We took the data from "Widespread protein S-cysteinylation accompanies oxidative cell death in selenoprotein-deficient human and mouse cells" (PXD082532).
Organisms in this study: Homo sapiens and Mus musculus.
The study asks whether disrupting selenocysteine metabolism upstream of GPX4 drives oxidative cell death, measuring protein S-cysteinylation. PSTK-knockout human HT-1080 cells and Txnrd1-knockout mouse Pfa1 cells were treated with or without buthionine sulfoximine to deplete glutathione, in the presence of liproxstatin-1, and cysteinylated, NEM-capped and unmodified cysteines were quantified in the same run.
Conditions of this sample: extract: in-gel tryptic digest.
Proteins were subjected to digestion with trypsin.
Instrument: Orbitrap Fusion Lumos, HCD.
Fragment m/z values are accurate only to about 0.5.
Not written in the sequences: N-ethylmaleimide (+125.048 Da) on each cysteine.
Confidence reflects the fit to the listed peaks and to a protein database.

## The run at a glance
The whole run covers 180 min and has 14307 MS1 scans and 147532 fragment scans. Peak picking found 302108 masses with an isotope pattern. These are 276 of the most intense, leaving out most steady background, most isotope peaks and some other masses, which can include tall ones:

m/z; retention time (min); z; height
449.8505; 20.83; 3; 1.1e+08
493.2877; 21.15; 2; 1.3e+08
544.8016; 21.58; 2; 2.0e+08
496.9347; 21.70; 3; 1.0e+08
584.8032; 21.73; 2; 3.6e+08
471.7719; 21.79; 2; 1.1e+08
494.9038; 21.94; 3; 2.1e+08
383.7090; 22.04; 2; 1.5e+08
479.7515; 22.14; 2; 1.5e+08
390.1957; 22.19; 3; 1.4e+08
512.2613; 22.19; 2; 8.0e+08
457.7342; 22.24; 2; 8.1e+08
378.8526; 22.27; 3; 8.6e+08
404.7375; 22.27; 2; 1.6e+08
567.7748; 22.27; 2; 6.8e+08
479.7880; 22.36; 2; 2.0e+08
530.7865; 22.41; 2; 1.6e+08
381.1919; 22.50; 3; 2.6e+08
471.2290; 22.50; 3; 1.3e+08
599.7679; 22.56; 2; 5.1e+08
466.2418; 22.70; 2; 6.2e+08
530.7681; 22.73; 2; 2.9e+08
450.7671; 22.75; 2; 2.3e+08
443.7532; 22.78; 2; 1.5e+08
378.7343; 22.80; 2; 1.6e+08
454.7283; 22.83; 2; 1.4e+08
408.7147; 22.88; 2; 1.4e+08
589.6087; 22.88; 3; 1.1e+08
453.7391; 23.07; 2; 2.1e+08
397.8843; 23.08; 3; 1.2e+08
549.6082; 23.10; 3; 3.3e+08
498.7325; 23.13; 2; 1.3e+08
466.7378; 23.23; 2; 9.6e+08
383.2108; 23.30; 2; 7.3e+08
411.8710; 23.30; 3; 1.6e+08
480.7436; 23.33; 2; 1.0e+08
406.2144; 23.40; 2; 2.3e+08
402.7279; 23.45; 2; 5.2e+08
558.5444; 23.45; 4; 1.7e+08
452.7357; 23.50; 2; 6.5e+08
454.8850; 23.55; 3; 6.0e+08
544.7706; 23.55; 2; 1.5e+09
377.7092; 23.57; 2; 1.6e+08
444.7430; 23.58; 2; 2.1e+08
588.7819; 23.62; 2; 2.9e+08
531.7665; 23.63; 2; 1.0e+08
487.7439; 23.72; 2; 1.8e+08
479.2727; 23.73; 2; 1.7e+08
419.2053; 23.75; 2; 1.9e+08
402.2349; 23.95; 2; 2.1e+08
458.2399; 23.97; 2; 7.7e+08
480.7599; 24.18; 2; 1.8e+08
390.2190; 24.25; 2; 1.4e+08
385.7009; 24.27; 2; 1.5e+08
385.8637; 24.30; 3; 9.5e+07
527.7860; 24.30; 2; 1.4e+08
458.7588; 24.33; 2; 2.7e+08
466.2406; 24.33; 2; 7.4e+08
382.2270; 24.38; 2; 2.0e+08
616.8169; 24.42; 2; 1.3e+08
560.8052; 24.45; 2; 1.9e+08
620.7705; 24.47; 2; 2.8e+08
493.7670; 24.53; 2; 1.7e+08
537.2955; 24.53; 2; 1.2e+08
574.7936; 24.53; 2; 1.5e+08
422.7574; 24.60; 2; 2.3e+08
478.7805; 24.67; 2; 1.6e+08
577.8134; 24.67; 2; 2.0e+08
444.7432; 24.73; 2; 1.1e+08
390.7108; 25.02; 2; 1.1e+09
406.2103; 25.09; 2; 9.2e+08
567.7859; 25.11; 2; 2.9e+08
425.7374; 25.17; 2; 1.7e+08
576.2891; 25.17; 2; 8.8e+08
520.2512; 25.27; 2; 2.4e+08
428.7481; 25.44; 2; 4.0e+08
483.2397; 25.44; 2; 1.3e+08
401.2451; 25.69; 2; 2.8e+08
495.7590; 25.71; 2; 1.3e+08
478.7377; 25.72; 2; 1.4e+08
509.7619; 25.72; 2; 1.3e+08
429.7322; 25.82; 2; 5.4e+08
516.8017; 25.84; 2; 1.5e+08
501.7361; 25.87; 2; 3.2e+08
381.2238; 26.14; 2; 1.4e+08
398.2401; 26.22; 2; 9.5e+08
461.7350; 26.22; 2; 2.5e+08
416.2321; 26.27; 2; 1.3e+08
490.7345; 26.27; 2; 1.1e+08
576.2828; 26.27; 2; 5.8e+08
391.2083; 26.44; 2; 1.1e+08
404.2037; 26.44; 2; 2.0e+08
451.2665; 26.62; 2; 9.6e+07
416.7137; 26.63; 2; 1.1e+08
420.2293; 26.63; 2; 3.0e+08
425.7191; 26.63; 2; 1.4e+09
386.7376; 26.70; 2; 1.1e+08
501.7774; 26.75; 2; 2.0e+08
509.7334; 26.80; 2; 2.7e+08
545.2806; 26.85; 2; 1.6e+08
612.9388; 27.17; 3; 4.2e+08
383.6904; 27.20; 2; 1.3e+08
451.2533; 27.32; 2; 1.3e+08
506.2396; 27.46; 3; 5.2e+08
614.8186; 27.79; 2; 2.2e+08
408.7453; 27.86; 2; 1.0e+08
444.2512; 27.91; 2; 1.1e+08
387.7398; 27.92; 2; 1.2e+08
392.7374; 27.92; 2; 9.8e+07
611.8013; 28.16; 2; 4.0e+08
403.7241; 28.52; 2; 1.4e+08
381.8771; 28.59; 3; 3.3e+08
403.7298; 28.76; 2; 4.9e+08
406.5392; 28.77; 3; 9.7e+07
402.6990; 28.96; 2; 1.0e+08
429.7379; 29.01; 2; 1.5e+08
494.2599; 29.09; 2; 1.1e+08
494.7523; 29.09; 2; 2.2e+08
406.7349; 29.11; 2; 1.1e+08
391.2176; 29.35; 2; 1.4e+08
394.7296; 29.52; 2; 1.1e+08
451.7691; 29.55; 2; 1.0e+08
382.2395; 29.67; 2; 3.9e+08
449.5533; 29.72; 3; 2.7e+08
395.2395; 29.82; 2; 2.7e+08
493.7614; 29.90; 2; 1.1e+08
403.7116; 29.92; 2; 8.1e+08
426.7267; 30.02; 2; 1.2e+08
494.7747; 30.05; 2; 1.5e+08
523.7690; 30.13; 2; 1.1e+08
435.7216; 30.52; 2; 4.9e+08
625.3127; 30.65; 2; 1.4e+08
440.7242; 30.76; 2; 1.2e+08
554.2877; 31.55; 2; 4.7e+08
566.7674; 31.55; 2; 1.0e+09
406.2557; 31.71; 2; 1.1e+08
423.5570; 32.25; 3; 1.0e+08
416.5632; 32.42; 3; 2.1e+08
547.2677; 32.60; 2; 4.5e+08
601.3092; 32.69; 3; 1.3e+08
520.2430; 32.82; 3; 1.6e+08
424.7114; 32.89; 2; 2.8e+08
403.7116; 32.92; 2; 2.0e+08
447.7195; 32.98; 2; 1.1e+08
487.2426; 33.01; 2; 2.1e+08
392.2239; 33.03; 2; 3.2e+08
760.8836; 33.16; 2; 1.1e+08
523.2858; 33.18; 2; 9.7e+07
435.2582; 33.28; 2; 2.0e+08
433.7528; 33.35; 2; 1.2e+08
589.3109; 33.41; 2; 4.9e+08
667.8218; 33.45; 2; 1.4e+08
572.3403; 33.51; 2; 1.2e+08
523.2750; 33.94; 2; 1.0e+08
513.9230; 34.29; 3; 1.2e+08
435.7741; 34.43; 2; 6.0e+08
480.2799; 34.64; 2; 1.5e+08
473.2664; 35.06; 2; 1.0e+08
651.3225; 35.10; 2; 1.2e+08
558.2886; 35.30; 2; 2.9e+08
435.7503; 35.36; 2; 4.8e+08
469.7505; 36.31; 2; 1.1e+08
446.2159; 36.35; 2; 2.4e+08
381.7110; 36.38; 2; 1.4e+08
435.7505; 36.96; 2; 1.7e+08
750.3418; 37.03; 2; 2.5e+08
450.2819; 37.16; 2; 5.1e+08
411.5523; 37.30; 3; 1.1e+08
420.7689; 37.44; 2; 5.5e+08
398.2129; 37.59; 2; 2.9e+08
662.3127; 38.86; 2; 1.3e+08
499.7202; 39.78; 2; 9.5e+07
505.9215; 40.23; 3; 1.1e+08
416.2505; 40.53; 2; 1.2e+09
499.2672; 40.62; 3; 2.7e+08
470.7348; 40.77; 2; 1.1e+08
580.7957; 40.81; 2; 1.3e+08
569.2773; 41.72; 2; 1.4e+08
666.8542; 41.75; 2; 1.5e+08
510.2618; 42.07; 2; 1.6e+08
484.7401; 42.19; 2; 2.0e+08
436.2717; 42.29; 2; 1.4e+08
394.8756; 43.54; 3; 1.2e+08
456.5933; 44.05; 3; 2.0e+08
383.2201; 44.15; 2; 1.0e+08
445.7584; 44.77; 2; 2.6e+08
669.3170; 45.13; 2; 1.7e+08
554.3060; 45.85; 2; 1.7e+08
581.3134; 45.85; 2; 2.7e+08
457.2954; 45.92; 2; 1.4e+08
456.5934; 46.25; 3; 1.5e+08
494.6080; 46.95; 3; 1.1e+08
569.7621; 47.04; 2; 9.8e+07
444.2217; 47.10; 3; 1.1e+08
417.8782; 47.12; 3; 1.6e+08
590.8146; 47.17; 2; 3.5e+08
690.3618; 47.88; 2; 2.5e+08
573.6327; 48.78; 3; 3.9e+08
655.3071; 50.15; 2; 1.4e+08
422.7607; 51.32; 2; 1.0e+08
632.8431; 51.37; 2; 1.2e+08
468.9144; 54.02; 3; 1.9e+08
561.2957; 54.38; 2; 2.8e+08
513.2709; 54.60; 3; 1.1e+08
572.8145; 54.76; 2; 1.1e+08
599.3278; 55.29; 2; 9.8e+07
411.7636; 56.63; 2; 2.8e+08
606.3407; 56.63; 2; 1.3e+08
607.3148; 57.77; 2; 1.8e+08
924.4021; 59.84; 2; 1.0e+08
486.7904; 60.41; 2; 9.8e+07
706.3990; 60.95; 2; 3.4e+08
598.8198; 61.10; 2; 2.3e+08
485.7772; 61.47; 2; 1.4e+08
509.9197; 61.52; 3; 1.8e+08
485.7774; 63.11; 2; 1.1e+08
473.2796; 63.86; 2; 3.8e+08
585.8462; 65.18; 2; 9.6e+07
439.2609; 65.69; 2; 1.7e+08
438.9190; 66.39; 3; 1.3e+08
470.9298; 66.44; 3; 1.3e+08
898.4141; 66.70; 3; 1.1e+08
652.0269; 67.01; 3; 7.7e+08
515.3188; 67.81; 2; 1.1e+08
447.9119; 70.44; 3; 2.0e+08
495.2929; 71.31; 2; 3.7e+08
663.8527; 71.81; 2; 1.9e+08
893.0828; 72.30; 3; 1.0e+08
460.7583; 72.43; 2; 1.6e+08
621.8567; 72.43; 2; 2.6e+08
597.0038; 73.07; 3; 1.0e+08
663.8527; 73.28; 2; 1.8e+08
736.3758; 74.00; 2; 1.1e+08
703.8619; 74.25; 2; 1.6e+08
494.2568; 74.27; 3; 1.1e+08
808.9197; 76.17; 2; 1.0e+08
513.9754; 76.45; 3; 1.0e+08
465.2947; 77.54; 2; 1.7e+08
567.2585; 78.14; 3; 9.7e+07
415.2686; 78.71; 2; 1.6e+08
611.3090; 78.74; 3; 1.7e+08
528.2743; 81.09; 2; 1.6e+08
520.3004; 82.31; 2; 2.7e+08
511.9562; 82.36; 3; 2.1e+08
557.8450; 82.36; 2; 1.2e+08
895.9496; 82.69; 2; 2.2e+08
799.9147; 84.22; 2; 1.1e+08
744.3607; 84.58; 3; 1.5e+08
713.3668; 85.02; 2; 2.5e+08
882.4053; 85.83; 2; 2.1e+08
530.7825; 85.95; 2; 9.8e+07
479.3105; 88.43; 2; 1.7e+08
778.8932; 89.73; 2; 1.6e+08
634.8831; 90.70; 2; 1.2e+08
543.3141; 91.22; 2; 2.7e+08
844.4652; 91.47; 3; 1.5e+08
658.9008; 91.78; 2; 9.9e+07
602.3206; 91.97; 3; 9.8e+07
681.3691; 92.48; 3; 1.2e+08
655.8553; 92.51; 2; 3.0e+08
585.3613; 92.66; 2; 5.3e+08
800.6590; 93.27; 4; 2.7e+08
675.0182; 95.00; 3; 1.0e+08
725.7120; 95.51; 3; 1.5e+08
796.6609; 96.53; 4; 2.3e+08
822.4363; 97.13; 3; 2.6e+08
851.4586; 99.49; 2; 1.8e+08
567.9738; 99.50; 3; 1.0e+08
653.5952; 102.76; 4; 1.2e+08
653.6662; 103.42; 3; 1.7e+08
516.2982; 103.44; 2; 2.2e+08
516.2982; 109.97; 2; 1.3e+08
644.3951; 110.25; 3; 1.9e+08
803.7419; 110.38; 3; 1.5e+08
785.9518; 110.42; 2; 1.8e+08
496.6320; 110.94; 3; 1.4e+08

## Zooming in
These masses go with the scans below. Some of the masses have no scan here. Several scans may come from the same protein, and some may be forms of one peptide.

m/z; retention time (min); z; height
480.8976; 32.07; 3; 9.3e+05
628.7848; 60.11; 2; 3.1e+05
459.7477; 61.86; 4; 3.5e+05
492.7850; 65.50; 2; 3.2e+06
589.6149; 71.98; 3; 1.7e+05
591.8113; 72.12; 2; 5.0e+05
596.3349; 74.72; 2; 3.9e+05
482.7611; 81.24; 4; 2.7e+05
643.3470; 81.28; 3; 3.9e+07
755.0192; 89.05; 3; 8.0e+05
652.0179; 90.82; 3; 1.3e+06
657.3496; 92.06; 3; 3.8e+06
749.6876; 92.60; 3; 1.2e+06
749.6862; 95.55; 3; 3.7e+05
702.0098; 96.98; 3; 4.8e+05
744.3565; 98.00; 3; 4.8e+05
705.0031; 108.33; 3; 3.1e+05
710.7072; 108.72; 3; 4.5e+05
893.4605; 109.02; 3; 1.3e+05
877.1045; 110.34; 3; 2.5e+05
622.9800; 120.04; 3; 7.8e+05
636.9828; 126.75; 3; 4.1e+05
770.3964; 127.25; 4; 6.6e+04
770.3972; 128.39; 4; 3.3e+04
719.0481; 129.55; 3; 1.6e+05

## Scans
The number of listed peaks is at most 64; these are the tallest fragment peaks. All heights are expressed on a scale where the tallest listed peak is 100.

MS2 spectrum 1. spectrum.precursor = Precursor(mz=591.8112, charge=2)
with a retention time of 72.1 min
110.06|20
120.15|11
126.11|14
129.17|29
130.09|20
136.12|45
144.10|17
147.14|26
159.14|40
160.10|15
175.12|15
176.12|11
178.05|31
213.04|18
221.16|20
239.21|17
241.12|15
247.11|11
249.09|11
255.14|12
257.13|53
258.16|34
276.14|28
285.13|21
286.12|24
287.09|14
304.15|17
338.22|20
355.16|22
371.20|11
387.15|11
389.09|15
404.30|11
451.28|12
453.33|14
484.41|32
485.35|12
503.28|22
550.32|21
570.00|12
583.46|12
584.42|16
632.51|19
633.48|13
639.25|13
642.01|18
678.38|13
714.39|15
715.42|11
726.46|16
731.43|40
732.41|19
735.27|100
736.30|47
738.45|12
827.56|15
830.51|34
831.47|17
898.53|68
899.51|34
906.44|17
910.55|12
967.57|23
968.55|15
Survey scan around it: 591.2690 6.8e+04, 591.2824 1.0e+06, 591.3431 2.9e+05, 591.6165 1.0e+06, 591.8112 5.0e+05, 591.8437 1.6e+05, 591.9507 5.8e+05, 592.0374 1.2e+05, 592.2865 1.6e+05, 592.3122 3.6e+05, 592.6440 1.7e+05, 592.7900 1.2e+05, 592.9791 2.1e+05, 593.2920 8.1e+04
Assignment: [+42.0106]-ELYGQVLYR
Assignment confidence: moderate
From: Signal recognition particle subunit SRP72 (SRP72, O76094, Homo sapiens), if the peptide is right
Annotated peaks:
imm(Y)	136.12
a1	144.10
y1	175.12
a2	257.13
b2	285.13
y2	338.22
y3	451.28
y4	550.32
y5	678.38
b6-H2O	714.39
y6	735.27
y6 iso1	736.30
y7	898.53
y7 iso1	899.51

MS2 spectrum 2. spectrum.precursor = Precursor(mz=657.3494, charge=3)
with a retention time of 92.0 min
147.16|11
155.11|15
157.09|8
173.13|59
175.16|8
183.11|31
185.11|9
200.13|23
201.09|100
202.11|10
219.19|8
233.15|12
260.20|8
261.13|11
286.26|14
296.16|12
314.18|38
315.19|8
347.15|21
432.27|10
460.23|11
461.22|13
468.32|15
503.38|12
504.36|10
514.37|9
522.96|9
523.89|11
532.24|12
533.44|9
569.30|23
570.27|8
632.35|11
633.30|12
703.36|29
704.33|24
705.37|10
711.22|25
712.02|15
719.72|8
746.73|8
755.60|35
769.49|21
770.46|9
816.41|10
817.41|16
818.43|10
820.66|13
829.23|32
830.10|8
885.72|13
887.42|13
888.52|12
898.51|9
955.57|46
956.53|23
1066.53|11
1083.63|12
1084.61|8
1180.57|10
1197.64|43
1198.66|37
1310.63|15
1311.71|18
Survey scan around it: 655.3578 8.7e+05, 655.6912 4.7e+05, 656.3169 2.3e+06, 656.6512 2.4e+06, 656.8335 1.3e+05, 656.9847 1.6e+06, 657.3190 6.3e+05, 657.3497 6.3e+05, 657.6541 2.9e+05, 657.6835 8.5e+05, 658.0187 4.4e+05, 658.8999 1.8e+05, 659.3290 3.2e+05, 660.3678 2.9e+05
Assignment: [+42.0106]-SALFAQINQGESITHALK
Assignment confidence: high
From: Adenylyl cyclase-associated protein 1 (Cap1, P40124, Mus musculus)
Annotated peaks:
y1	147.16
a2	173.13
b2-H2O	183.11
b2	201.09
y2	260.20
a3	286.26
b3-H2O	296.16
b3	314.18
b4	461.22
y4	468.32
b5-H2O	514.37
b5	532.24
y5	569.30
y5 iso1	570.27
a6	632.35
y14(2+)	755.60
y7	769.49
y7 iso1	770.46
b15(2+)	820.66
y15(2+)	829.23
y16(2+)	885.72
b8	887.42
y8	898.51
y9	955.57
y9 iso1	956.53
y10-NH3	1066.53
y10	1083.63
y10 iso1	1084.61
y11-NH3	1180.57
y11	1197.64
y11 iso1	1198.66
y12	1310.63

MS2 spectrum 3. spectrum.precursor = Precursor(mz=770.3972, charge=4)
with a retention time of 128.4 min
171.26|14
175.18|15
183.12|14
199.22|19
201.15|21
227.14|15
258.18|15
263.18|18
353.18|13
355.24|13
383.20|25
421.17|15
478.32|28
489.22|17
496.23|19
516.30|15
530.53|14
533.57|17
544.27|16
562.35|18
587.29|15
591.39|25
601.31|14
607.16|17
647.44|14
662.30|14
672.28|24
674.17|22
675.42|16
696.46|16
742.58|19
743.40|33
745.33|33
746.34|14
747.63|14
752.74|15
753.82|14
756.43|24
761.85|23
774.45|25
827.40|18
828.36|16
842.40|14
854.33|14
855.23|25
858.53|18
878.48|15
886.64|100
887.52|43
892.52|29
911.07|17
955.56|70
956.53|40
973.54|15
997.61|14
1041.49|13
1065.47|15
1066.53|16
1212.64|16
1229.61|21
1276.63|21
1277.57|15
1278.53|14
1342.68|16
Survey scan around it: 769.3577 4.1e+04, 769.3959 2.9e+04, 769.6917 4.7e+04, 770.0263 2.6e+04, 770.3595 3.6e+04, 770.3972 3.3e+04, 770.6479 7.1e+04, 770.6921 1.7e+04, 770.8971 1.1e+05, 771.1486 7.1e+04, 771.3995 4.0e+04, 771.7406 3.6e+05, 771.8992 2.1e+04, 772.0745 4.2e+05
Assignment: LTAFELVYEQIPATLITDSMVAAAM[+15.9949]AHR
Assignment confidence: very high
From: Methylthioribose-1-phosphate isomerase (MRI1, Q9BV20, Homo sapiens)
Annotated peaks:
y1	175.18
a3	258.18
y3	383.20
b5-H2O	544.27
b5	562.35
y5	601.31
y6	672.28
y7	743.40
b7-H2O	756.43
b7	774.45
y8	842.40
y17(2+)	886.64
y26(3+) or y9-H2O	955.56
y9	973.54
b9	1066.53
y12	1276.63
y12 iso1	1277.57

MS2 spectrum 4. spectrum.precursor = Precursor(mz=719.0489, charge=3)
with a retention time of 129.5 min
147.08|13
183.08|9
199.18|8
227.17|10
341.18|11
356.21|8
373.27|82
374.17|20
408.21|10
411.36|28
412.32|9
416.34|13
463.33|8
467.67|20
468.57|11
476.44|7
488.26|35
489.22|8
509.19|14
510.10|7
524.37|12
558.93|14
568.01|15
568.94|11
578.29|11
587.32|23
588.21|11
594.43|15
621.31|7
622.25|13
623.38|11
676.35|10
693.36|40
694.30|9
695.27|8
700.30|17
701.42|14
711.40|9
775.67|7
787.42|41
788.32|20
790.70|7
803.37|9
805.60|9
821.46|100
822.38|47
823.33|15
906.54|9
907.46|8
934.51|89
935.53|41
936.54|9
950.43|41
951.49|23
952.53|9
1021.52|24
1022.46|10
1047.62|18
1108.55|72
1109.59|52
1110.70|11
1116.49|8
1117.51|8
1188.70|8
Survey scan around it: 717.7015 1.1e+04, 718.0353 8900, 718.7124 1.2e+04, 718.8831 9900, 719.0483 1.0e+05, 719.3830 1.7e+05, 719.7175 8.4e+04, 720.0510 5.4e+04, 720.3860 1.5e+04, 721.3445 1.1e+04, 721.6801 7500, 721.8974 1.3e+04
Assignment: not identified

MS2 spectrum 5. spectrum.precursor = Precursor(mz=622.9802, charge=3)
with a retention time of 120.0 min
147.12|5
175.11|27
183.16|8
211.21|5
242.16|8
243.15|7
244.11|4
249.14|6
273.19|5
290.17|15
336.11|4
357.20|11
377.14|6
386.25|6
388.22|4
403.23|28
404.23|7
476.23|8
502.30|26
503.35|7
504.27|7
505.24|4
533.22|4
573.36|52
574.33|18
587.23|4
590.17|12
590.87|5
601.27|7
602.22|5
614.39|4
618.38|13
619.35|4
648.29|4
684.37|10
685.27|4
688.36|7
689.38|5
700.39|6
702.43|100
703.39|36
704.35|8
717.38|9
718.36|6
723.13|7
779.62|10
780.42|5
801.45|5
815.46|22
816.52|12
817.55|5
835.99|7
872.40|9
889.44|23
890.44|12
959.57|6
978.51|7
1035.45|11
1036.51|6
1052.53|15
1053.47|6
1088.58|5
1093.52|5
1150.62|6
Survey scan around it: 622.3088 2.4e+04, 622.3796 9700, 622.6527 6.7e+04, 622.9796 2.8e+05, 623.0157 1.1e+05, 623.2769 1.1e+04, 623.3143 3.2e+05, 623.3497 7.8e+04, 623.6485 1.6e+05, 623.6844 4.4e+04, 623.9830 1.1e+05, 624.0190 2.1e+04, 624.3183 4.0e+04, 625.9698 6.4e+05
Assignment: LQDFNVGDYIEAVLDR
Assignment confidence: very high
From: Glycogen phosphorylase, brain form (PYGB, P11216, Homo sapiens)
Annotated peaks:
y1	175.11
b2	242.16
y2-NH3	273.19
y2	290.17
b3	357.20
y3-NH3	386.25
y3	403.23
y3 iso1	404.23
a4	476.23
y4	502.30
y4 iso1	503.35
b4	504.27
y5	573.36
y5 iso1	574.33
b5-NH3	601.27
b5	618.38
b5 iso1	619.35
y6-H2O	684.37
y6-H2O iso1	685.27
b6-NH3	700.39
y6	702.43
y6 iso1	703.39
b6	717.38
y7	815.46
y7 iso1	816.52
b8-NH3	872.40
b8	889.44
b8 iso1	890.44
y8	978.51
b9-NH3	1035.45
b9-NH3 iso1	1036.51
b9	1052.53
b9 iso1	1053.47
y9	1093.52
y10	1150.62

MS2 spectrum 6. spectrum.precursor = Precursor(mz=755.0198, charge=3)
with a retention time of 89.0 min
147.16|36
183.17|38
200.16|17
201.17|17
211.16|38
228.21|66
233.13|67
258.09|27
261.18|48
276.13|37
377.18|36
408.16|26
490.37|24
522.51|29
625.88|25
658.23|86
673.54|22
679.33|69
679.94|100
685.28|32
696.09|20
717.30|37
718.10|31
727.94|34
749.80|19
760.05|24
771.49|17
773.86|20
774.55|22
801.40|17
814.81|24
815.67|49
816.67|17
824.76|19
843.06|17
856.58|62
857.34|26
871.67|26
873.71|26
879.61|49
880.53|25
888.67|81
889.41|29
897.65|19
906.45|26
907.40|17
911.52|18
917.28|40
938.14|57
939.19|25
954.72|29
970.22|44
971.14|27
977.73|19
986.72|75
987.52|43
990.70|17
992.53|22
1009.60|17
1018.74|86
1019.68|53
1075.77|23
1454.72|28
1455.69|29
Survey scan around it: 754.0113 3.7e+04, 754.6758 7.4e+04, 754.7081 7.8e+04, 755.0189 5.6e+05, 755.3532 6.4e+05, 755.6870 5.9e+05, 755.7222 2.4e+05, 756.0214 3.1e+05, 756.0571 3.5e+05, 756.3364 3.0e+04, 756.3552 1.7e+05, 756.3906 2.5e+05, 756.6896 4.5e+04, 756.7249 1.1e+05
Assignment: INPYM[+15.9949]SSPCHIEM[+15.9949]ILTEK
Assignment confidence: very high
From: Large ribosomal subunit protein uL22 (RPL17, P18621, Homo sapiens)
Annotated peaks:
y1	147.16
a2	200.16
b2-NH3	211.16
b2	228.21
y2-H2O	258.09
y2	276.13
y3	377.18
y4	490.37
y10(2+)	679.33
y11(2+)	727.94
y12(2+)	771.49
y13(2+)	814.81
y7	879.61
y7 iso1	880.53
y14(2+)	888.67
b8-NH3	889.41
b8	906.45
b8 iso1	907.40
y15(2+)	970.22
y8	992.53
y16-H2O(2+)	1009.60
y16(2+)	1018.74
y17(2+)	1075.77
y11	1454.72
y11 iso1	1455.69

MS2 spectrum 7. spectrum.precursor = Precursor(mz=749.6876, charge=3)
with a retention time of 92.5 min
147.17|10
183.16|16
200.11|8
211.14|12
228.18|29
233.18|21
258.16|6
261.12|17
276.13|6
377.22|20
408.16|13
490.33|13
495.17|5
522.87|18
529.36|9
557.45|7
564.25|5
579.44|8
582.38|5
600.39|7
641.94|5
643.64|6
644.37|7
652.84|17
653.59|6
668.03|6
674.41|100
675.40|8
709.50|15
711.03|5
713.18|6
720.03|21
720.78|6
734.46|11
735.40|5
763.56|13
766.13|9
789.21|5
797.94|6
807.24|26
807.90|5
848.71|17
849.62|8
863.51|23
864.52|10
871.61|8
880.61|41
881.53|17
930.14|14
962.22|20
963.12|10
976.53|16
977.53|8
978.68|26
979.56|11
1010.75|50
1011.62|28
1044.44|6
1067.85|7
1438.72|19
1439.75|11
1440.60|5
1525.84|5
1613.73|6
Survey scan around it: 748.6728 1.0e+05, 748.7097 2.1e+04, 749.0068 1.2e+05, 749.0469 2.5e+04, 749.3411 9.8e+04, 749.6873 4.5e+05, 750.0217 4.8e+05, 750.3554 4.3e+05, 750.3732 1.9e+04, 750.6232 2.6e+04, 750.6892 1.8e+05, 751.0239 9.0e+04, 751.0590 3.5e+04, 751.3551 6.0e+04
Relative to scan 6, this peptide measures about 16.00 Da lighter. Shared peaks include scan 6's b2, y1, y2, y3 and y4. Moved by the same mass, divided by the ion's charge: scan 6's y7 to 863.51, y8 to 976.53, y11 to 1438.72, y11(2+) to 720.03, y12(2+) to 763.56.
Assignment: INPYM[+15.9949]SSPCHIEMILTEK
Assignment confidence: very high
From: Large ribosomal subunit protein uL22 (RPL17, P18621, Homo sapiens)
Annotated peaks:
y1	147.17
a2	200.11
b2-NH3	211.14
b2	228.18
y2-H2O	258.16
y2	276.13
y3	377.22
y4	490.33
y9(2+)	557.45
y15(3+)	641.94
y16(3+)	674.41
y11-H2O(2+)	711.03
y11(2+)	720.03
y6	734.46
y6 iso1	735.40
y12(2+)	763.56
y13-H2O(2+)	797.94
y13(2+)	807.24
y7	863.51
y7 iso1	864.52
y14-H2O(2+)	871.61
y14(2+)	880.61
y15(2+)	962.22
y8	976.53
y16(2+)	1010.75
y17(2+)	1067.85
y11	1438.72
y11 iso1	1439.75
y12	1525.84

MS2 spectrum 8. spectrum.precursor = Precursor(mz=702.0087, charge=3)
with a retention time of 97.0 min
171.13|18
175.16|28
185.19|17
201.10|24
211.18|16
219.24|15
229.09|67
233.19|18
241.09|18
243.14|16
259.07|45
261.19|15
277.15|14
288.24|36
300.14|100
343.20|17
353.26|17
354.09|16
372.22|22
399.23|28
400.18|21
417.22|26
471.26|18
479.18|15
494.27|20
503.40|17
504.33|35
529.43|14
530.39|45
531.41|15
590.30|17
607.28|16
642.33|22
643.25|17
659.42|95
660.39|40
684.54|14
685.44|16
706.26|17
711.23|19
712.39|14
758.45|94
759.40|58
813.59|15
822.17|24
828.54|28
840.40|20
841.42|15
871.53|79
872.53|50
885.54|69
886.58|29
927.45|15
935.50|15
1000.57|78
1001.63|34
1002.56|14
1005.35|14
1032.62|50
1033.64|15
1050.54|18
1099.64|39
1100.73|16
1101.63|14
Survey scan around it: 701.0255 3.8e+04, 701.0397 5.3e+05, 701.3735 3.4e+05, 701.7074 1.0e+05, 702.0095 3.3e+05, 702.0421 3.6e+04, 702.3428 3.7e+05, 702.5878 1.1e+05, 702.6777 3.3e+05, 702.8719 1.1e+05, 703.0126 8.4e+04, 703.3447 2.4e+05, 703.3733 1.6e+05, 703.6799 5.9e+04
Assignment: [+42.0106]-ADAVQDSEM[+15.9949]VELVELEIR
Assignment confidence: moderate
From: Elongation factor Tu, mitochondrial (TUFM, P49411, Homo sapiens), if the peptide is right
Annotated peaks:
y1	175.16
a2	201.10
b2-H2O	211.18
b2	229.09
y2	288.24
b3	300.14
b4	399.23
y3	417.22
b9-H2O(2+)	494.27
b9(2+)	503.40
y4	530.39
y4 iso1	531.41
b6	642.33
y5	659.42
y5 iso1	660.39
y6	758.45
y6 iso1	759.40
b8-H2O	840.40
y7	871.53
y7 iso1	872.53
y8	1000.57
y8 iso1	1001.63
b9	1005.35
y9	1099.64
y9 iso1	1100.73

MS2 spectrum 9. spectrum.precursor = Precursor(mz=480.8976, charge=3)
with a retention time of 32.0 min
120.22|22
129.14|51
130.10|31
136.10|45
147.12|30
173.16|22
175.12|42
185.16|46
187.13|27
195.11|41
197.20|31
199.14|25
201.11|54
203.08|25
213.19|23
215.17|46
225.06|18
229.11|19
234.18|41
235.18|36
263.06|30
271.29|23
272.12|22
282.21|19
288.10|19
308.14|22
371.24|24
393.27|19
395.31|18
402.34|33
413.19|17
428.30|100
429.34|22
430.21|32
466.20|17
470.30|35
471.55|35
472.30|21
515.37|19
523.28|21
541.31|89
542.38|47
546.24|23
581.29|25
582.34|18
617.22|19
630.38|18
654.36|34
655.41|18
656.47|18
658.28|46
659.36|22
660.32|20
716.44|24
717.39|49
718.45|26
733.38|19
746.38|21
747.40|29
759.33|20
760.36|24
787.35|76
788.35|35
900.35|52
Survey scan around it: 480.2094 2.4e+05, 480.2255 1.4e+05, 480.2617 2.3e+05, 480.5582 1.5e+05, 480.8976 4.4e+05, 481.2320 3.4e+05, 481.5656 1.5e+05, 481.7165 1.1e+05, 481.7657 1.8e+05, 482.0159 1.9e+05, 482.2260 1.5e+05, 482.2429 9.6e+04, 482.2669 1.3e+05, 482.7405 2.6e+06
Assignment: KGDECELLGHSK
Assignment confidence: very high
From: Elongation factor Tu, mitochondrial (TUFM, P49411, Homo sapiens)
Annotated peaks:
y1-H2O	129.14
y1	147.12
y2	234.18
y5(2+)	271.29
y3	371.24
b4-NH3	413.19
y4	428.30
y4 iso1	429.34
b4	430.21
y5-H2O	523.28
y5	541.31
y6	654.36
y6 iso1	655.41
b5	658.28
b5 iso1	659.36
b6	787.35
b6 iso1	788.35
b7	900.35

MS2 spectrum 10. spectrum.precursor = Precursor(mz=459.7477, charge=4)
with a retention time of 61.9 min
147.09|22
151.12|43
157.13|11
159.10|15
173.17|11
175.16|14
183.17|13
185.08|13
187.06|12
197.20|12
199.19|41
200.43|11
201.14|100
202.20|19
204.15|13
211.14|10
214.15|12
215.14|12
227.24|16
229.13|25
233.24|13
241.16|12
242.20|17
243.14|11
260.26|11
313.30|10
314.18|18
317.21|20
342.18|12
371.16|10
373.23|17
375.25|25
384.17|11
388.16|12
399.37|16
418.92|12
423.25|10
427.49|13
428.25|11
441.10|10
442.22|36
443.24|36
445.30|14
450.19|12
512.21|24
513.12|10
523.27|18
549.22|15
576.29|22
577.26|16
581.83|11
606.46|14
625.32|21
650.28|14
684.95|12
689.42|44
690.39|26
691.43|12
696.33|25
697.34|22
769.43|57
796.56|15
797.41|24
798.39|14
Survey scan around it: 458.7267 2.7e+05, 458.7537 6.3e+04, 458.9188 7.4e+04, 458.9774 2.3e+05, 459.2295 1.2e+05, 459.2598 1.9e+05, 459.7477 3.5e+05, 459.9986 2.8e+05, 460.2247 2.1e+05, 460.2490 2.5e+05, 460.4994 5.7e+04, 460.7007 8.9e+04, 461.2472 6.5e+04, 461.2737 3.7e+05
Assignment: ILQINKDDVTALHCK
Assignment confidence: very high
From: Signal recognition particle subunit SRP72 (SRP72, O76094, Homo sapiens)
Annotated peaks:
y1	147.09
a2	199.19
b2	227.24
y2	375.25
y3	512.21
y3 iso1	513.12
b11(2+)	606.46
y4	625.32
y11(2+)	684.95
y5	696.33
y6	797.41
y6 iso1	798.39

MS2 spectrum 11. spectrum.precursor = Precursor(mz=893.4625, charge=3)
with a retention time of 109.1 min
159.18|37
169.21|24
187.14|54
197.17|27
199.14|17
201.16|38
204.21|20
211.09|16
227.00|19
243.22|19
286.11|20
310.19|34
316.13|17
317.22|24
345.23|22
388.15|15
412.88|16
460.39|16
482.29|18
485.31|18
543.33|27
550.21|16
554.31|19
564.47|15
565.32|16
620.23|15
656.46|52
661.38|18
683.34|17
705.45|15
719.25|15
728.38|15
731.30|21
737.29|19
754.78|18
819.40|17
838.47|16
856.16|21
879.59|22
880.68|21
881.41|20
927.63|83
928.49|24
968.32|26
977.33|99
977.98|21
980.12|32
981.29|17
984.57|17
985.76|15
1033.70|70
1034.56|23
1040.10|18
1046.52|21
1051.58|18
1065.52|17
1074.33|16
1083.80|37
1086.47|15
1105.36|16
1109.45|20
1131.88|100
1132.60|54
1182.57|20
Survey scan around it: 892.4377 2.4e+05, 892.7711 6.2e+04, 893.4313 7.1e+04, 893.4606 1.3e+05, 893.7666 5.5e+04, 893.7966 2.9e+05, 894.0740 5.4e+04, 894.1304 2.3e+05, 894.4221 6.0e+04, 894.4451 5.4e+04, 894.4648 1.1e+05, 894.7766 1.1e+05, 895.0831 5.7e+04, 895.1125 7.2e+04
Assignment: GEETPVIVGSALCALEGRDPELGLK
Assignment confidence: high
From: Elongation factor Tu, mitochondrial (TUFM, P49411, Homo sapiens)
Annotated peaks:
a2 or y3(2+)	159.18
b2-H2O	169.21
b2	187.14
y2-NH3	243.22
b3	316.13
y3	317.22
y6	656.46
y8 or y17(2+)	927.63
y18(2+)	977.33
y9	984.57
y19(2+)	1033.70
b20-H2O(2+)	1051.58
y21(2+)	1131.88
y22(2+)	1182.57

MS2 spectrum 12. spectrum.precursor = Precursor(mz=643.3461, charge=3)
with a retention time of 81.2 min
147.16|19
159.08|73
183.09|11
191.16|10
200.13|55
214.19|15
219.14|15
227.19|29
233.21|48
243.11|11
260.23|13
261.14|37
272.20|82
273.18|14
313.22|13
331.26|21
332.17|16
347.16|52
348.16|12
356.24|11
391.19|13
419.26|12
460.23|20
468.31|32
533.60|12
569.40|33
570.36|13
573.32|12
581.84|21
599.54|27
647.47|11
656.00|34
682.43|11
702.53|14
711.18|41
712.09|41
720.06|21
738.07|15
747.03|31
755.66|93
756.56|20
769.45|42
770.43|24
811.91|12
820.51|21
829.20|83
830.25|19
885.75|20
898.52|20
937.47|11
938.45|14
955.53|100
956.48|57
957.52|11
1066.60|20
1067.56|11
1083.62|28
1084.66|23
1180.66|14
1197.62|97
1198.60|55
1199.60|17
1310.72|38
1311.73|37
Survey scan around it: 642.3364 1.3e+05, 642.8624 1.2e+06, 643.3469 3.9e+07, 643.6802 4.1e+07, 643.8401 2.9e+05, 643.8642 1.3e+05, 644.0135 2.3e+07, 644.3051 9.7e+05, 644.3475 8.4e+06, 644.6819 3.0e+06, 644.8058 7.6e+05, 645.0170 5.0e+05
Relative to scan 2, the neutral mass is about 42.01 Da lighter. Shared peaks include that scan's y8, y9, y10, y11, y12, y14(2+), y15(2+) and y16(2+). Moved by the same mass: scan 2's b2 to 159.08, b3 to 272.20, b4 to 419.26.
Assignment: SALFAQINQGESITHALK
Assignment confidence: very high
From: Adenylyl cyclase-associated protein 1 (Cap1, P40124, Mus musculus)
Annotated peaks:
y1	147.16
b2	159.08
y2	260.23
b3	272.20
y3-H2O	313.22
y3	331.26
b4	419.26
y4	468.31
y5	569.40
y5 iso1	570.36
y11(2+)	599.54
y12(2+)	656.00
y6	682.43
y13(2+)	720.06
y14(2+)	755.66
y7	769.45
y7 iso1	770.43
y15(2+)	829.20
y16(2+)	885.75
y8	898.52
y9-H2O	937.47
y9	955.53
y9 iso1	956.48
y10-NH3	1066.60
y10-NH3 iso1	1067.56
y10	1083.62
y10 iso1	1084.66
y11	1197.62
y11 iso1	1198.60
y12	1310.72
y12 iso1	1311.73

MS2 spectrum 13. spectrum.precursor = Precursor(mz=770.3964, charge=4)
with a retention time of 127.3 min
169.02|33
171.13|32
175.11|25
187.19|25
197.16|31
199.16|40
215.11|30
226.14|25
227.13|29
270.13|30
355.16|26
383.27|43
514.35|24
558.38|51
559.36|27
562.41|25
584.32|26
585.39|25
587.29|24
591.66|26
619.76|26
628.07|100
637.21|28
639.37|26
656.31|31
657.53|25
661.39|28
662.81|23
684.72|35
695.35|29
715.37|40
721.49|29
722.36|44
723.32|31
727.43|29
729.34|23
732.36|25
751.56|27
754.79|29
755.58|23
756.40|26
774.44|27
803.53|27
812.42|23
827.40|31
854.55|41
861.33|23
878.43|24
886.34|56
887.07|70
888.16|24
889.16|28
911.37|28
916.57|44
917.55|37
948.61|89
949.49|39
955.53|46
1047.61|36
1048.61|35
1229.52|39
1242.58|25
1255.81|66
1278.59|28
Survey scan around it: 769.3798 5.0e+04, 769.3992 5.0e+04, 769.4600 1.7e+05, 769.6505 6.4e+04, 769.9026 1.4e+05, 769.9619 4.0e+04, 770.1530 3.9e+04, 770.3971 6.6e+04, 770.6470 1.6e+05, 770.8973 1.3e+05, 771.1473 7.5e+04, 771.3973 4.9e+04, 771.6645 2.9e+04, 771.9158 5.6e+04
The same precursor as scan 3. A modification may sit on another residue here, which would move the fragments between the two sites. Recurring here: scan 3's b5, b7, y1, y3 and y17(2+).
Assignment: LTAFELVYEQIPATLITDSM[+15.9949]VAAAMAHR
Assignment confidence: high
From: Methylthioribose-1-phosphate isomerase (MRI1, Q9BV20, Homo sapiens)
Annotated peaks:
y1	175.11
a2	187.19
b2-H2O	197.16
b2	215.11
y3	383.27
y4	514.35
b5	562.41
y17(3+)	591.66
y6	656.31
y13(2+)	695.35
y7	727.43
b7-H2O	756.40
b7	774.44
y17(2+)	886.34
y9-H2O or y26(3+)	955.53

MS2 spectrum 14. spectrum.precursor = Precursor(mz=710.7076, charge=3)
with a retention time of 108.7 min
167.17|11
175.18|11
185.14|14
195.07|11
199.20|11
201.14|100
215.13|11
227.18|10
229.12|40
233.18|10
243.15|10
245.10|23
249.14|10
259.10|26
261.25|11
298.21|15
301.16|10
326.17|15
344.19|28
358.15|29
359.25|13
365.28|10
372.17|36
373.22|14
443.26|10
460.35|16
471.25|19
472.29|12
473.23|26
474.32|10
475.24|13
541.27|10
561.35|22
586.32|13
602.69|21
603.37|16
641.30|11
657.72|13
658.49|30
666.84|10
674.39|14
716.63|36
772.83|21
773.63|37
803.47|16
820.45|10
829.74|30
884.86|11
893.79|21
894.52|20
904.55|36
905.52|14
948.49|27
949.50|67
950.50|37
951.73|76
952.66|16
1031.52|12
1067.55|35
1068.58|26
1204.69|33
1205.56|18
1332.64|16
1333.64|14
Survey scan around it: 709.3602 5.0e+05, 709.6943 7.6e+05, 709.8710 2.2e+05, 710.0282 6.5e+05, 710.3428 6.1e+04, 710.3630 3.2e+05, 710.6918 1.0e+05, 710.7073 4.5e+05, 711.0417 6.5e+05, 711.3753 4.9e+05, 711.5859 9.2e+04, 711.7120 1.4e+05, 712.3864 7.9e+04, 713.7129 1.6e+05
Assignment: DLDELIVQHYTELTTAIR
Assignment confidence: very high
From: Exocyst complex component 4 (EXOC4, Q96A65, Homo sapiens)
Annotated peaks:
y1	175.18
a2	201.14
b2	229.12
b3-H2O	326.17
b3	344.19
y3	359.25
y4-NH3	443.26
y4	460.35
b4	473.23
b4 iso1	474.32
y5	561.35
b5	586.32
y11(2+)	666.84
y6	674.39
y12(2+)	716.63
y13(2+)	772.83
y7	803.47
y14(2+)	829.74
y8	904.55
y8 iso1	905.52
y16(2+)	951.73
y9	1067.55
y9 iso1	1068.58
y10	1204.69
y10 iso1	1205.56
y11	1332.64
y11 iso1	1333.64

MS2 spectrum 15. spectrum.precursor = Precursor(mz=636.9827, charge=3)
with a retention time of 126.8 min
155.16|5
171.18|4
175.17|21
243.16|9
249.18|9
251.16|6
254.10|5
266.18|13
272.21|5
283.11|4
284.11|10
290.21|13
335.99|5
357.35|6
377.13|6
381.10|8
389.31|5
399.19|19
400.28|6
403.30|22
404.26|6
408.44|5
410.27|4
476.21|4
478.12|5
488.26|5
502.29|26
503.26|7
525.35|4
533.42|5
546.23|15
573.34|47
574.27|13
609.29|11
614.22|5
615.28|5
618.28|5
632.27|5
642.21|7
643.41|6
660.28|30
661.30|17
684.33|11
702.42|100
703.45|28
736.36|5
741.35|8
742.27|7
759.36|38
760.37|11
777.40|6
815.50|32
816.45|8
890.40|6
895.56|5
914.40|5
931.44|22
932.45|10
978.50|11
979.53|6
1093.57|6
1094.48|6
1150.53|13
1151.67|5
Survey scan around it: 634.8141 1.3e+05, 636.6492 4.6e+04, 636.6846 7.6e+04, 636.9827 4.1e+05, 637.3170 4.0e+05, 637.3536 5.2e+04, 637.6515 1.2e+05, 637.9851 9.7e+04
Compared with scan 5, this peptide measures about 42.01 Da heavier. The peaks in common include that scan's y3, y4, y5, y6, y7, y8, y9 and y10. Shifted by that mass: scan 5's b2 to 284.11, b3 to 399.19, b4 to 546.23, b5 to 660.28, b6 to 759.36.
Assignment: [+42.0106]-LQDFNVGDYIEAVLDR
Assignment confidence: moderate
From: Glycogen phosphorylase, brain form (PYGB, P11216, Homo sapiens), if the peptide is right
Annotated peaks:
y1	175.17
b2-H2O	266.18
y2-H2O	272.21
b2	284.11
y2	290.21
b3-H2O	381.10
b3	399.19
b3 iso1	400.28
y3	403.30
y3 iso1	404.26
y4	502.29
y4 iso1	503.26
b4	546.23
y5	573.34
y5 iso1	574.27
a5	632.27
b5-H2O	642.21
b5	660.28
b5 iso1	661.30
y6-H2O	684.33
y6	702.42
y6 iso1	703.45
b6-H2O	741.35
b6	759.36
b6 iso1	760.37
y7	815.50
b8-NH3	914.40
b8	931.44
b8 iso1	932.45
y8	978.50
y8 iso1	979.53
y9	1093.57
y10	1150.53
y10 iso1	1151.67

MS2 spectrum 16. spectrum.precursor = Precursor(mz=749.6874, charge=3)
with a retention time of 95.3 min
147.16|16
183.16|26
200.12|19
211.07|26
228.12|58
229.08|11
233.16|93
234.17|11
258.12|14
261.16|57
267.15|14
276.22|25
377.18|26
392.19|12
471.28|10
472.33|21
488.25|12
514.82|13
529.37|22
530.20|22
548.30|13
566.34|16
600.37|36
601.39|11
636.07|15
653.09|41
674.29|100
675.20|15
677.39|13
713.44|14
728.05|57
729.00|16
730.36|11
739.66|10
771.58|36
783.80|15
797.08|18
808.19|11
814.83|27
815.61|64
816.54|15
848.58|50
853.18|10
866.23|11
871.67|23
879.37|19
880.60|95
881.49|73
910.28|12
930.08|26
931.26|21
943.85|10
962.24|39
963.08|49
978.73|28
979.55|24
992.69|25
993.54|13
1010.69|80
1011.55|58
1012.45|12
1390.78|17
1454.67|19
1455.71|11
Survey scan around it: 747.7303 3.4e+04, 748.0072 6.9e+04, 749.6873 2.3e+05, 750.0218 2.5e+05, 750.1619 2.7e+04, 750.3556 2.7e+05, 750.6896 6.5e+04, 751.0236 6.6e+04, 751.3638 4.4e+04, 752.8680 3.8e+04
The same precursor as scan 7, but 3 min later. A modification may sit on another residue here, which would move the fragments between the two sites. The peaks in common include that scan's b2, y1, y2, y3, y14(2+), y15(2+), y16(2+) and y16(3+).
Assignment: INPYMSSPCHIEM[+15.9949]ILTEK
Assignment confidence: very high
From: Large ribosomal subunit protein uL22 (RPL17, P18621, Homo sapiens)
Annotated peaks:
y1	147.16
a2	200.12
b2-NH3	211.07
b2	228.12
y2-H2O	258.12
y2	276.22
y3	377.18
b4-NH3	471.28
y4-H2O	472.33
b4	488.25
y12(3+)	514.82
y16(3+)	674.29
y11(2+)	728.05
y12(2+)	771.58
y13(2+)	814.83
y7 or b14(2+)	879.37
y14(2+)	880.60
y15(2+)	962.24
y8	992.69
y8 iso1	993.54
y16(2+)	1010.69
y11	1454.67
y11 iso1	1455.71

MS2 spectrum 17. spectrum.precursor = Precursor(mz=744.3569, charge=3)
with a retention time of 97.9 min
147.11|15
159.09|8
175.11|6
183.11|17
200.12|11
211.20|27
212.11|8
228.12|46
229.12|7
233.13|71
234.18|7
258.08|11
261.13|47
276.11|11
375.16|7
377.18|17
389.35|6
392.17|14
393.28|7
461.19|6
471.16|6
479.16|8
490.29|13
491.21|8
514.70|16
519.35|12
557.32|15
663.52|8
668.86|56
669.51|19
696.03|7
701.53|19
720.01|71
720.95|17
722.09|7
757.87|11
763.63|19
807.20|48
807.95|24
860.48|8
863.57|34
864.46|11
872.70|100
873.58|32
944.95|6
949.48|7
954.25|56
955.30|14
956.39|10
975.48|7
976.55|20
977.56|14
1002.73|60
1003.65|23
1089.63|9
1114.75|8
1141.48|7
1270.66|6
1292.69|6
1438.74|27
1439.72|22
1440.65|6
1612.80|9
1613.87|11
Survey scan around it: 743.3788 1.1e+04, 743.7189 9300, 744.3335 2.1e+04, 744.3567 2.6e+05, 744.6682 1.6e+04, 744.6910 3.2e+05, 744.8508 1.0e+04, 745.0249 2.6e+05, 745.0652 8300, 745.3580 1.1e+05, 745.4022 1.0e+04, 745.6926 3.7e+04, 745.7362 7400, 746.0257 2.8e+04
Relative to scan 16, this peptide measures about 15.99 Da lighter. Recurring here: that scan's b2, y1, y2 and y3. Moved by the same mass, divided by the ion's charge: that scan's y8 to 976.55, y11 to 1438.74, y11(2+) to 720.01, y12(2+) to 763.63, y13(2+) to 807.20.
Assignment: INPYMSSPCHIEMILTEK
Assignment confidence: very high
From: Large ribosomal subunit protein uL22 (RPL17, P18621, Homo sapiens)
Annotated peaks:
y1	147.11
a2	200.12
b2-NH3	211.20
b2	228.12
y2-H2O	258.08
y2	276.11
y3	377.18
b4-NH3	471.16
y4	490.29
y9(2+)	557.32
y16(3+)	668.86
y11(2+)	720.01
y12(2+)	763.63
y13(2+)	807.20
y7	863.57
y7 iso1	864.46
y14(2+)	872.70
y15-H2O(2+)	944.95
y15(2+)	954.25
y8	976.55
y8 iso1	977.56
y16(2+)	1002.73
y11	1438.74
y11 iso1	1439.72
y13	1612.80

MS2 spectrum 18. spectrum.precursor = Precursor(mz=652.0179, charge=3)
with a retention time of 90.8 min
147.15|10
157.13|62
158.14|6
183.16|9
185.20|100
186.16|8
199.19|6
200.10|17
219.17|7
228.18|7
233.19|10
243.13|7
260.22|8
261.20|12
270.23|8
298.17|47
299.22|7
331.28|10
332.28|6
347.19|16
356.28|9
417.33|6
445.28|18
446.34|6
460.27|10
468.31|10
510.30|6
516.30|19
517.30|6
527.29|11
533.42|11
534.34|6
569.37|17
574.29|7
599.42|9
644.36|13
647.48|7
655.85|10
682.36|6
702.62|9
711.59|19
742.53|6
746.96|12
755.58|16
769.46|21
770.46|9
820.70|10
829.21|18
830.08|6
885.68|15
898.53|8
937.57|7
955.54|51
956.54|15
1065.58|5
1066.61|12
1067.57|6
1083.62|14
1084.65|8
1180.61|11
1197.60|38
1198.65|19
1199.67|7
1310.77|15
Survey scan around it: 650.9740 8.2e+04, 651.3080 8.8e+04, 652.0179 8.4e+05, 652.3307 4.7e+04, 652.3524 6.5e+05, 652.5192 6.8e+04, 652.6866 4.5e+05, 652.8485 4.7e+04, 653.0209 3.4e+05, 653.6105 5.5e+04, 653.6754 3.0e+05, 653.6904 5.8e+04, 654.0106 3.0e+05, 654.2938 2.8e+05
Compared with scan 12, the neutral mass is about 26.02 Da heavier. Recurring here: that scan's y10, y11, y11(2+), y12, y12(2+), y14(2+), y15(2+) and y16(2+). Shifted by that mass: that scan's b2 to 185.20, b3 to 298.17, b4 to 445.28.
Assignment: [+26.0157]-SALFAQINQGESITHALK
Assignment confidence: high
From: Adenylyl cyclase-associated protein 1 (Cap1, P40124, Mus musculus)
Annotated peaks:
y1	147.15
a2	157.13
b2	185.20
y2-NH3	243.13
y2	260.22
a3	270.23
b3	298.17
y3	331.28
a4	417.33
b4	445.28
b4 iso1	446.34
y4	468.31
b5	516.30
b5 iso1	517.30
y10-H2O(2+)	533.42
y5	569.37
y11(2+)	599.42
b6	644.36
y12(2+)	655.85
y6	682.36
y14(2+)	755.58
y7	769.46
y7 iso1	770.46
y15(2+)	829.21
y16(2+)	885.68
y8	898.53
y9-H2O	937.57
y9	955.54
y9 iso1	956.54
y10-H2O	1065.58
y10-NH3	1066.61
y10-NH3 iso1	1067.57
y10	1083.62
y10 iso1	1084.65
y11-NH3	1180.61
y11	1197.60
y11 iso1	1198.65
y12	1310.77

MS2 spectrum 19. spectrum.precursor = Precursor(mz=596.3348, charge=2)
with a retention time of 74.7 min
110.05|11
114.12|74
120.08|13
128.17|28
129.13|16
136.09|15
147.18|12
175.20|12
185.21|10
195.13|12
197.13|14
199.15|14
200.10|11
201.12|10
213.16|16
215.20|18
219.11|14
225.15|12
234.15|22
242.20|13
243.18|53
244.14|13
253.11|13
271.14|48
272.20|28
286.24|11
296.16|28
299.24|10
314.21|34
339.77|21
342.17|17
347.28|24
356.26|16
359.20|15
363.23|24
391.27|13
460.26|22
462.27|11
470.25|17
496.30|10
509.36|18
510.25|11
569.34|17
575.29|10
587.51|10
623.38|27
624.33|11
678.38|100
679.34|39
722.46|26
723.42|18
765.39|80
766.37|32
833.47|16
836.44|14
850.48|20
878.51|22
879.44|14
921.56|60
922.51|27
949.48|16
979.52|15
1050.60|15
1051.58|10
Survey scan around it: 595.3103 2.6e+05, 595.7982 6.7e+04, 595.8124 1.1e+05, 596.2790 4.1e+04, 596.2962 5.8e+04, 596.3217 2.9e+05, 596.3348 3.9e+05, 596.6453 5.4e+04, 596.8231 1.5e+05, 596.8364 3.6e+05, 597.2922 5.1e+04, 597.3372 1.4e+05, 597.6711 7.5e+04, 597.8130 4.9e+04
Assignment: [+42.0106]-VEAQVYILSK
Assignment confidence: high
From: Elongation factor Tu, mitochondrial (TUFM, P49411, Homo sapiens)
Annotated peaks:
a1	114.12
imm(Y)	136.09
y1	147.18
y2	234.15
a2	243.18
b2-H2O	253.11
b2	271.14
a3	314.21
b3	342.17
y3	347.28
y4	460.26
b4	470.25
b5	569.34
precursor-H2O(2+)	587.51
y5	623.38
y5 iso1	624.33
y6	722.46
y7-NH3	833.47
y7	850.48
y8	921.56
y8 iso1	922.51
y9	1050.60
y9 iso1	1051.58

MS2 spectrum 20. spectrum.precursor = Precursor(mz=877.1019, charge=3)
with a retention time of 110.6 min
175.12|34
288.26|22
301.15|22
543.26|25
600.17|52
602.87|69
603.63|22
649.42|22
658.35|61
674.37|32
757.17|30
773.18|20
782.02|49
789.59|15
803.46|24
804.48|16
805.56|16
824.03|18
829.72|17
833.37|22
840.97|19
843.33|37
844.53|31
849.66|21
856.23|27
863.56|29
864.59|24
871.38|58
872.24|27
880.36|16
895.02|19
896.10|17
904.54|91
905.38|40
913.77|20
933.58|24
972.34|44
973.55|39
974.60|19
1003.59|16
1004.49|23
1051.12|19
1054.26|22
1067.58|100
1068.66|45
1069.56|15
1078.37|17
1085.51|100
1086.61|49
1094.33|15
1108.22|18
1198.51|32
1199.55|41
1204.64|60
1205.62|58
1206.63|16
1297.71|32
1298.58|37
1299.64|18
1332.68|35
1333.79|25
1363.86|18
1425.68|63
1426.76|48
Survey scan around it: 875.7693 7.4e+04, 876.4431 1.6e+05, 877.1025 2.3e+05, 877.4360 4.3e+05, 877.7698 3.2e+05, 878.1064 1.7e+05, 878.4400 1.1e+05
Against scan 14, the neutral mass is about 499.18 Da heavier. Shared peaks include that scan's y6, y7, y8, y9, y10, y11, y13(2+) and y14(2+). Shifted by that mass: scan 14's b3 to 843.33 (b6 here), b4 to 972.34 (b7 here).
Assignment: CDRDLDELIVQHYTELTTAIR
Assignment confidence: very high
From: Exocyst complex component 4 (EXOC4, Q96A65, Homo sapiens)
Annotated peaks:
y1	175.12
y2	288.26
b8(2+) or y5-H2O	543.26
y10(2+)	602.87
b10(2+)	649.42
y6	674.37
y13(2+)	773.18
b12(2+)	782.02
y7	803.46
y7 iso1	804.48
y14(2+)	829.72
b6	843.33
b13(2+)	863.56
precursor-H2O(3+)	871.38
y8	904.54
y8 iso1	905.38
b14(2+)	913.77
b7	972.34
y9	1067.58
y9 iso1	1068.66
b8 or b17(2+)	1085.51
b9	1198.51
y10	1204.64
b10	1297.71
y11	1332.68
y11 iso1	1333.79
b11	1425.68
b11 iso1	1426.76

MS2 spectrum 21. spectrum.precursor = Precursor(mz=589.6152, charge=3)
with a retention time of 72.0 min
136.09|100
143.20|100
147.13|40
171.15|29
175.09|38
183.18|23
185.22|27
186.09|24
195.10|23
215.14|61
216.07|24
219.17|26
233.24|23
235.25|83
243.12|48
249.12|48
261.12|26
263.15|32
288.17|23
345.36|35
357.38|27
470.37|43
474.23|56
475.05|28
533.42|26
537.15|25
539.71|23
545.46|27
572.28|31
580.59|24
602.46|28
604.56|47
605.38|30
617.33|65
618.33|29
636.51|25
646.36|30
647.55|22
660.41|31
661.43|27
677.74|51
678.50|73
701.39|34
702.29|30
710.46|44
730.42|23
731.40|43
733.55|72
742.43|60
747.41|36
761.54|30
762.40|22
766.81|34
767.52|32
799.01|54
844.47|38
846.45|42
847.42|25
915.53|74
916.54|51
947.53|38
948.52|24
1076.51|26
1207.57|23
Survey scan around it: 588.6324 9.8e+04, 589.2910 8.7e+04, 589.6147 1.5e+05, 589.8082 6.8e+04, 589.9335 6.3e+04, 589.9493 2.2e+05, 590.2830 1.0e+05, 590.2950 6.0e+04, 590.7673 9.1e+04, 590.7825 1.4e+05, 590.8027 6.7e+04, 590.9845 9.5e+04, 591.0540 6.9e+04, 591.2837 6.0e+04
Assignment: GLLEM[+15.9949]METDEKEGLR
Assignment confidence: high
Alternative assignments: GLLEMM[+15.9949]ETDEKEGLR [very low]
The doubt is over which residue is modified.
From: Liprin-beta-1 (PPFIBP1, Q86W92, Homo sapiens)
Annotated peaks (best match):
a2	143.20
b2	171.15
y1	175.09
y2	288.17
y3	345.36
y4	474.23
y5	602.46
y10(2+)	604.56
y11(2+)	677.74
y6	731.40
y12(2+)	742.43
y13(2+)	799.01
y7	846.45
y7 iso1	847.42
y8	947.53
y8 iso1	948.52
y9	1076.51
y10	1207.57

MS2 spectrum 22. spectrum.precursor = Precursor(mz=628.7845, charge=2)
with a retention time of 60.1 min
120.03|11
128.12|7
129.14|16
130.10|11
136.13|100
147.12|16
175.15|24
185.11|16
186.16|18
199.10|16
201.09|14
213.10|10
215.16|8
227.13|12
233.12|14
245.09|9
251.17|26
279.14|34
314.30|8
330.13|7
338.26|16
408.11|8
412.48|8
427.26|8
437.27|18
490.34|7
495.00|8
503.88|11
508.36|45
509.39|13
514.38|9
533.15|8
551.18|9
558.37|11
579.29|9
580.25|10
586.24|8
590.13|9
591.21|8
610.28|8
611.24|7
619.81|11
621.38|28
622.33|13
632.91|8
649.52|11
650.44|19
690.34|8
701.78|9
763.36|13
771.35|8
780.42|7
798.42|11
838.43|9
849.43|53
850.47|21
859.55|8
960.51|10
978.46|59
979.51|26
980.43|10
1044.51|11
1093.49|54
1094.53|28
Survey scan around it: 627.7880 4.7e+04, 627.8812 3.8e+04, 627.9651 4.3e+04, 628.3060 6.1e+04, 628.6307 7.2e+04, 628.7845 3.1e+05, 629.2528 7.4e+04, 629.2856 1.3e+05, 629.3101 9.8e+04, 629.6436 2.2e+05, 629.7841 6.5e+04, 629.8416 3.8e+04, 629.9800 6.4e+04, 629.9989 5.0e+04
Assignment: YDECLAVYR
Assignment confidence: very high
From: Signal recognition particle subunit SRP72 (SRP72, O76094, Homo sapiens)
Annotated peaks:
y1	175.15
a2	251.17
b2	279.14
y2	338.26
b3	408.11
y3	437.27
y4	508.36
y4 iso1	509.39
precursor-H2O(2+)	619.81
y5	621.38
y5 iso1	622.33
y6	849.43
y6 iso1	850.47
y7-H2O	960.51
y7	978.46
y7 iso1	979.51
y8	1093.49
y8 iso1	1094.53

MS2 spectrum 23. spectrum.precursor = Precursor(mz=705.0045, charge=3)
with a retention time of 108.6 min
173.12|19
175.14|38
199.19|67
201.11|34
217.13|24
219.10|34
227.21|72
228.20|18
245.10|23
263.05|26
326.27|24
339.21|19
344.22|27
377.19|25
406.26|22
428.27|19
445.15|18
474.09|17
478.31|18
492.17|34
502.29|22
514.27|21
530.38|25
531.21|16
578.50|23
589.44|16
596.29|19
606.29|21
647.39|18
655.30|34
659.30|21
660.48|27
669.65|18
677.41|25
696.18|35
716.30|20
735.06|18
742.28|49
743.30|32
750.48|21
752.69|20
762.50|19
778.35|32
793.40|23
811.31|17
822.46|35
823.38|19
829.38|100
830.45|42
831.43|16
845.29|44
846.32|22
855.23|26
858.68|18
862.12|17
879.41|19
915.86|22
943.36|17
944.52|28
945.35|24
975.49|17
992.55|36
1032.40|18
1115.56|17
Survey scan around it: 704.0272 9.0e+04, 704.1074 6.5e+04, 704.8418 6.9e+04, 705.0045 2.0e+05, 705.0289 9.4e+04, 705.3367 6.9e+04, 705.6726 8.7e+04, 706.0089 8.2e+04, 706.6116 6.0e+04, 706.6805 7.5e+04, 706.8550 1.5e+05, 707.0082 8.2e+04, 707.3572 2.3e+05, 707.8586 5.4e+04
Assignment: IIVPFVTCGDLSSYDSDR selected as M+1
Assignment confidence: very high
From: tRNA (cytidine(32)/guanosine(34)-2'-O)-methyltransferase (FTSJ1, Q9UET6, Homo sapiens)
Annotated peaks:
y1	175.14
a2	199.19
b2	227.21
b3	326.27
y3	377.19
y4	492.17
y5	655.30
y6	742.28
y7-H2O or b14(2+)	811.31
y7	829.38
y7 iso1	830.45
y14(2+)	845.29
y16(2+)	943.36

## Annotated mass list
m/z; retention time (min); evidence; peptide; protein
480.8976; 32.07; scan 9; KGDECELLGHSK; TUFM
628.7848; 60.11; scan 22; YDECLAVYR; SRP72
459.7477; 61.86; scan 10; ILQINKDDVTALHCK; SRP72
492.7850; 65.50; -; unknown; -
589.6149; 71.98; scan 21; GLLEM[+15.9949]METDEKEGLR (site uncertain); PPFIBP1
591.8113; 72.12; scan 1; [+42.0106]-ELYGQVLYR (uncertain); SRP72, if the peptide is right
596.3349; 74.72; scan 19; [+42.0106]-VEAQVYILSK; TUFM
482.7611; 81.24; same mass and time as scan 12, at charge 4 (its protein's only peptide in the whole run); SALFAQINQGESITHALK; Cap1 (rests on one peptide)
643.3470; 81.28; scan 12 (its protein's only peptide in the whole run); SALFAQINQGESITHALK; Cap1 (rests on one peptide)
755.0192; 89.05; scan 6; INPYM[+15.9949]SSPCHIEM[+15.9949]ILTEK; RPL17
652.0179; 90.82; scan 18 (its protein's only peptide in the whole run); [+26.0157]-SALFAQINQGESITHALK; Cap1 (rests on one peptide)
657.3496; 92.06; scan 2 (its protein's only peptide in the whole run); [+42.0106]-SALFAQINQGESITHALK; Cap1 (rests on one peptide)
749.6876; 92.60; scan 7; INPYM[+15.9949]SSPCHIEMILTEK; RPL17
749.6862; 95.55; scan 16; INPYMSSPCHIEM[+15.9949]ILTEK; RPL17
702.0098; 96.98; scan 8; [+42.0106]-ADAVQDSEM[+15.9949]VELVELEIR (uncertain); TUFM, if the peptide is right
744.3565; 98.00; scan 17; INPYMSSPCHIEMILTEK; RPL17
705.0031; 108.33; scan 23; IIVPFVTCGDLSSYDSDR selected as M+1; FTSJ1
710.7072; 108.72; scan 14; DLDELIVQHYTELTTAIR; EXOC4
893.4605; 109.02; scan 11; GEETPVIVGSALCALEGRDPELGLK; TUFM
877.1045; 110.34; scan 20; CDRDLDELIVQHYTELTTAIR; EXOC4
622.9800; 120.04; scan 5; LQDFNVGDYIEAVLDR; PYGB
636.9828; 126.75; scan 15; [+42.0106]-LQDFNVGDYIEAVLDR (uncertain); PYGB, if the peptide is right
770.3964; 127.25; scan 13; LTAFELVYEQIPATLITDSM[+15.9949]VAAAMAHR; MRI1
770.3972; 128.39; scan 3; LTAFELVYEQIPATLITDSMVAAAM[+15.9949]AHR; MRI1
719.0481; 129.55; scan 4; unknown; -

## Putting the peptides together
- Scans 9, 11 and 19: 3 peptides of Elongation factor Tu, mitochondrial (TUFM, P49411, Homo sapiens). These scans cover residues 213-237, 289-300 and 355-364 of its 455 residues. Scan 8 may belong here too.
- Scans 10 and 22: 2 peptides of Signal recognition particle subunit SRP72 (SRP72, O76094, Homo sapiens). These scans cover residues 37-51 and 125-133 of its 671 residues. Scan 1 may belong here too.
- Scans 14 and 20: 2 peptides of Exocyst complex component 4 (EXOC4, Q96A65, Homo sapiens). These scans cover residues 54-74 of its 974 residues.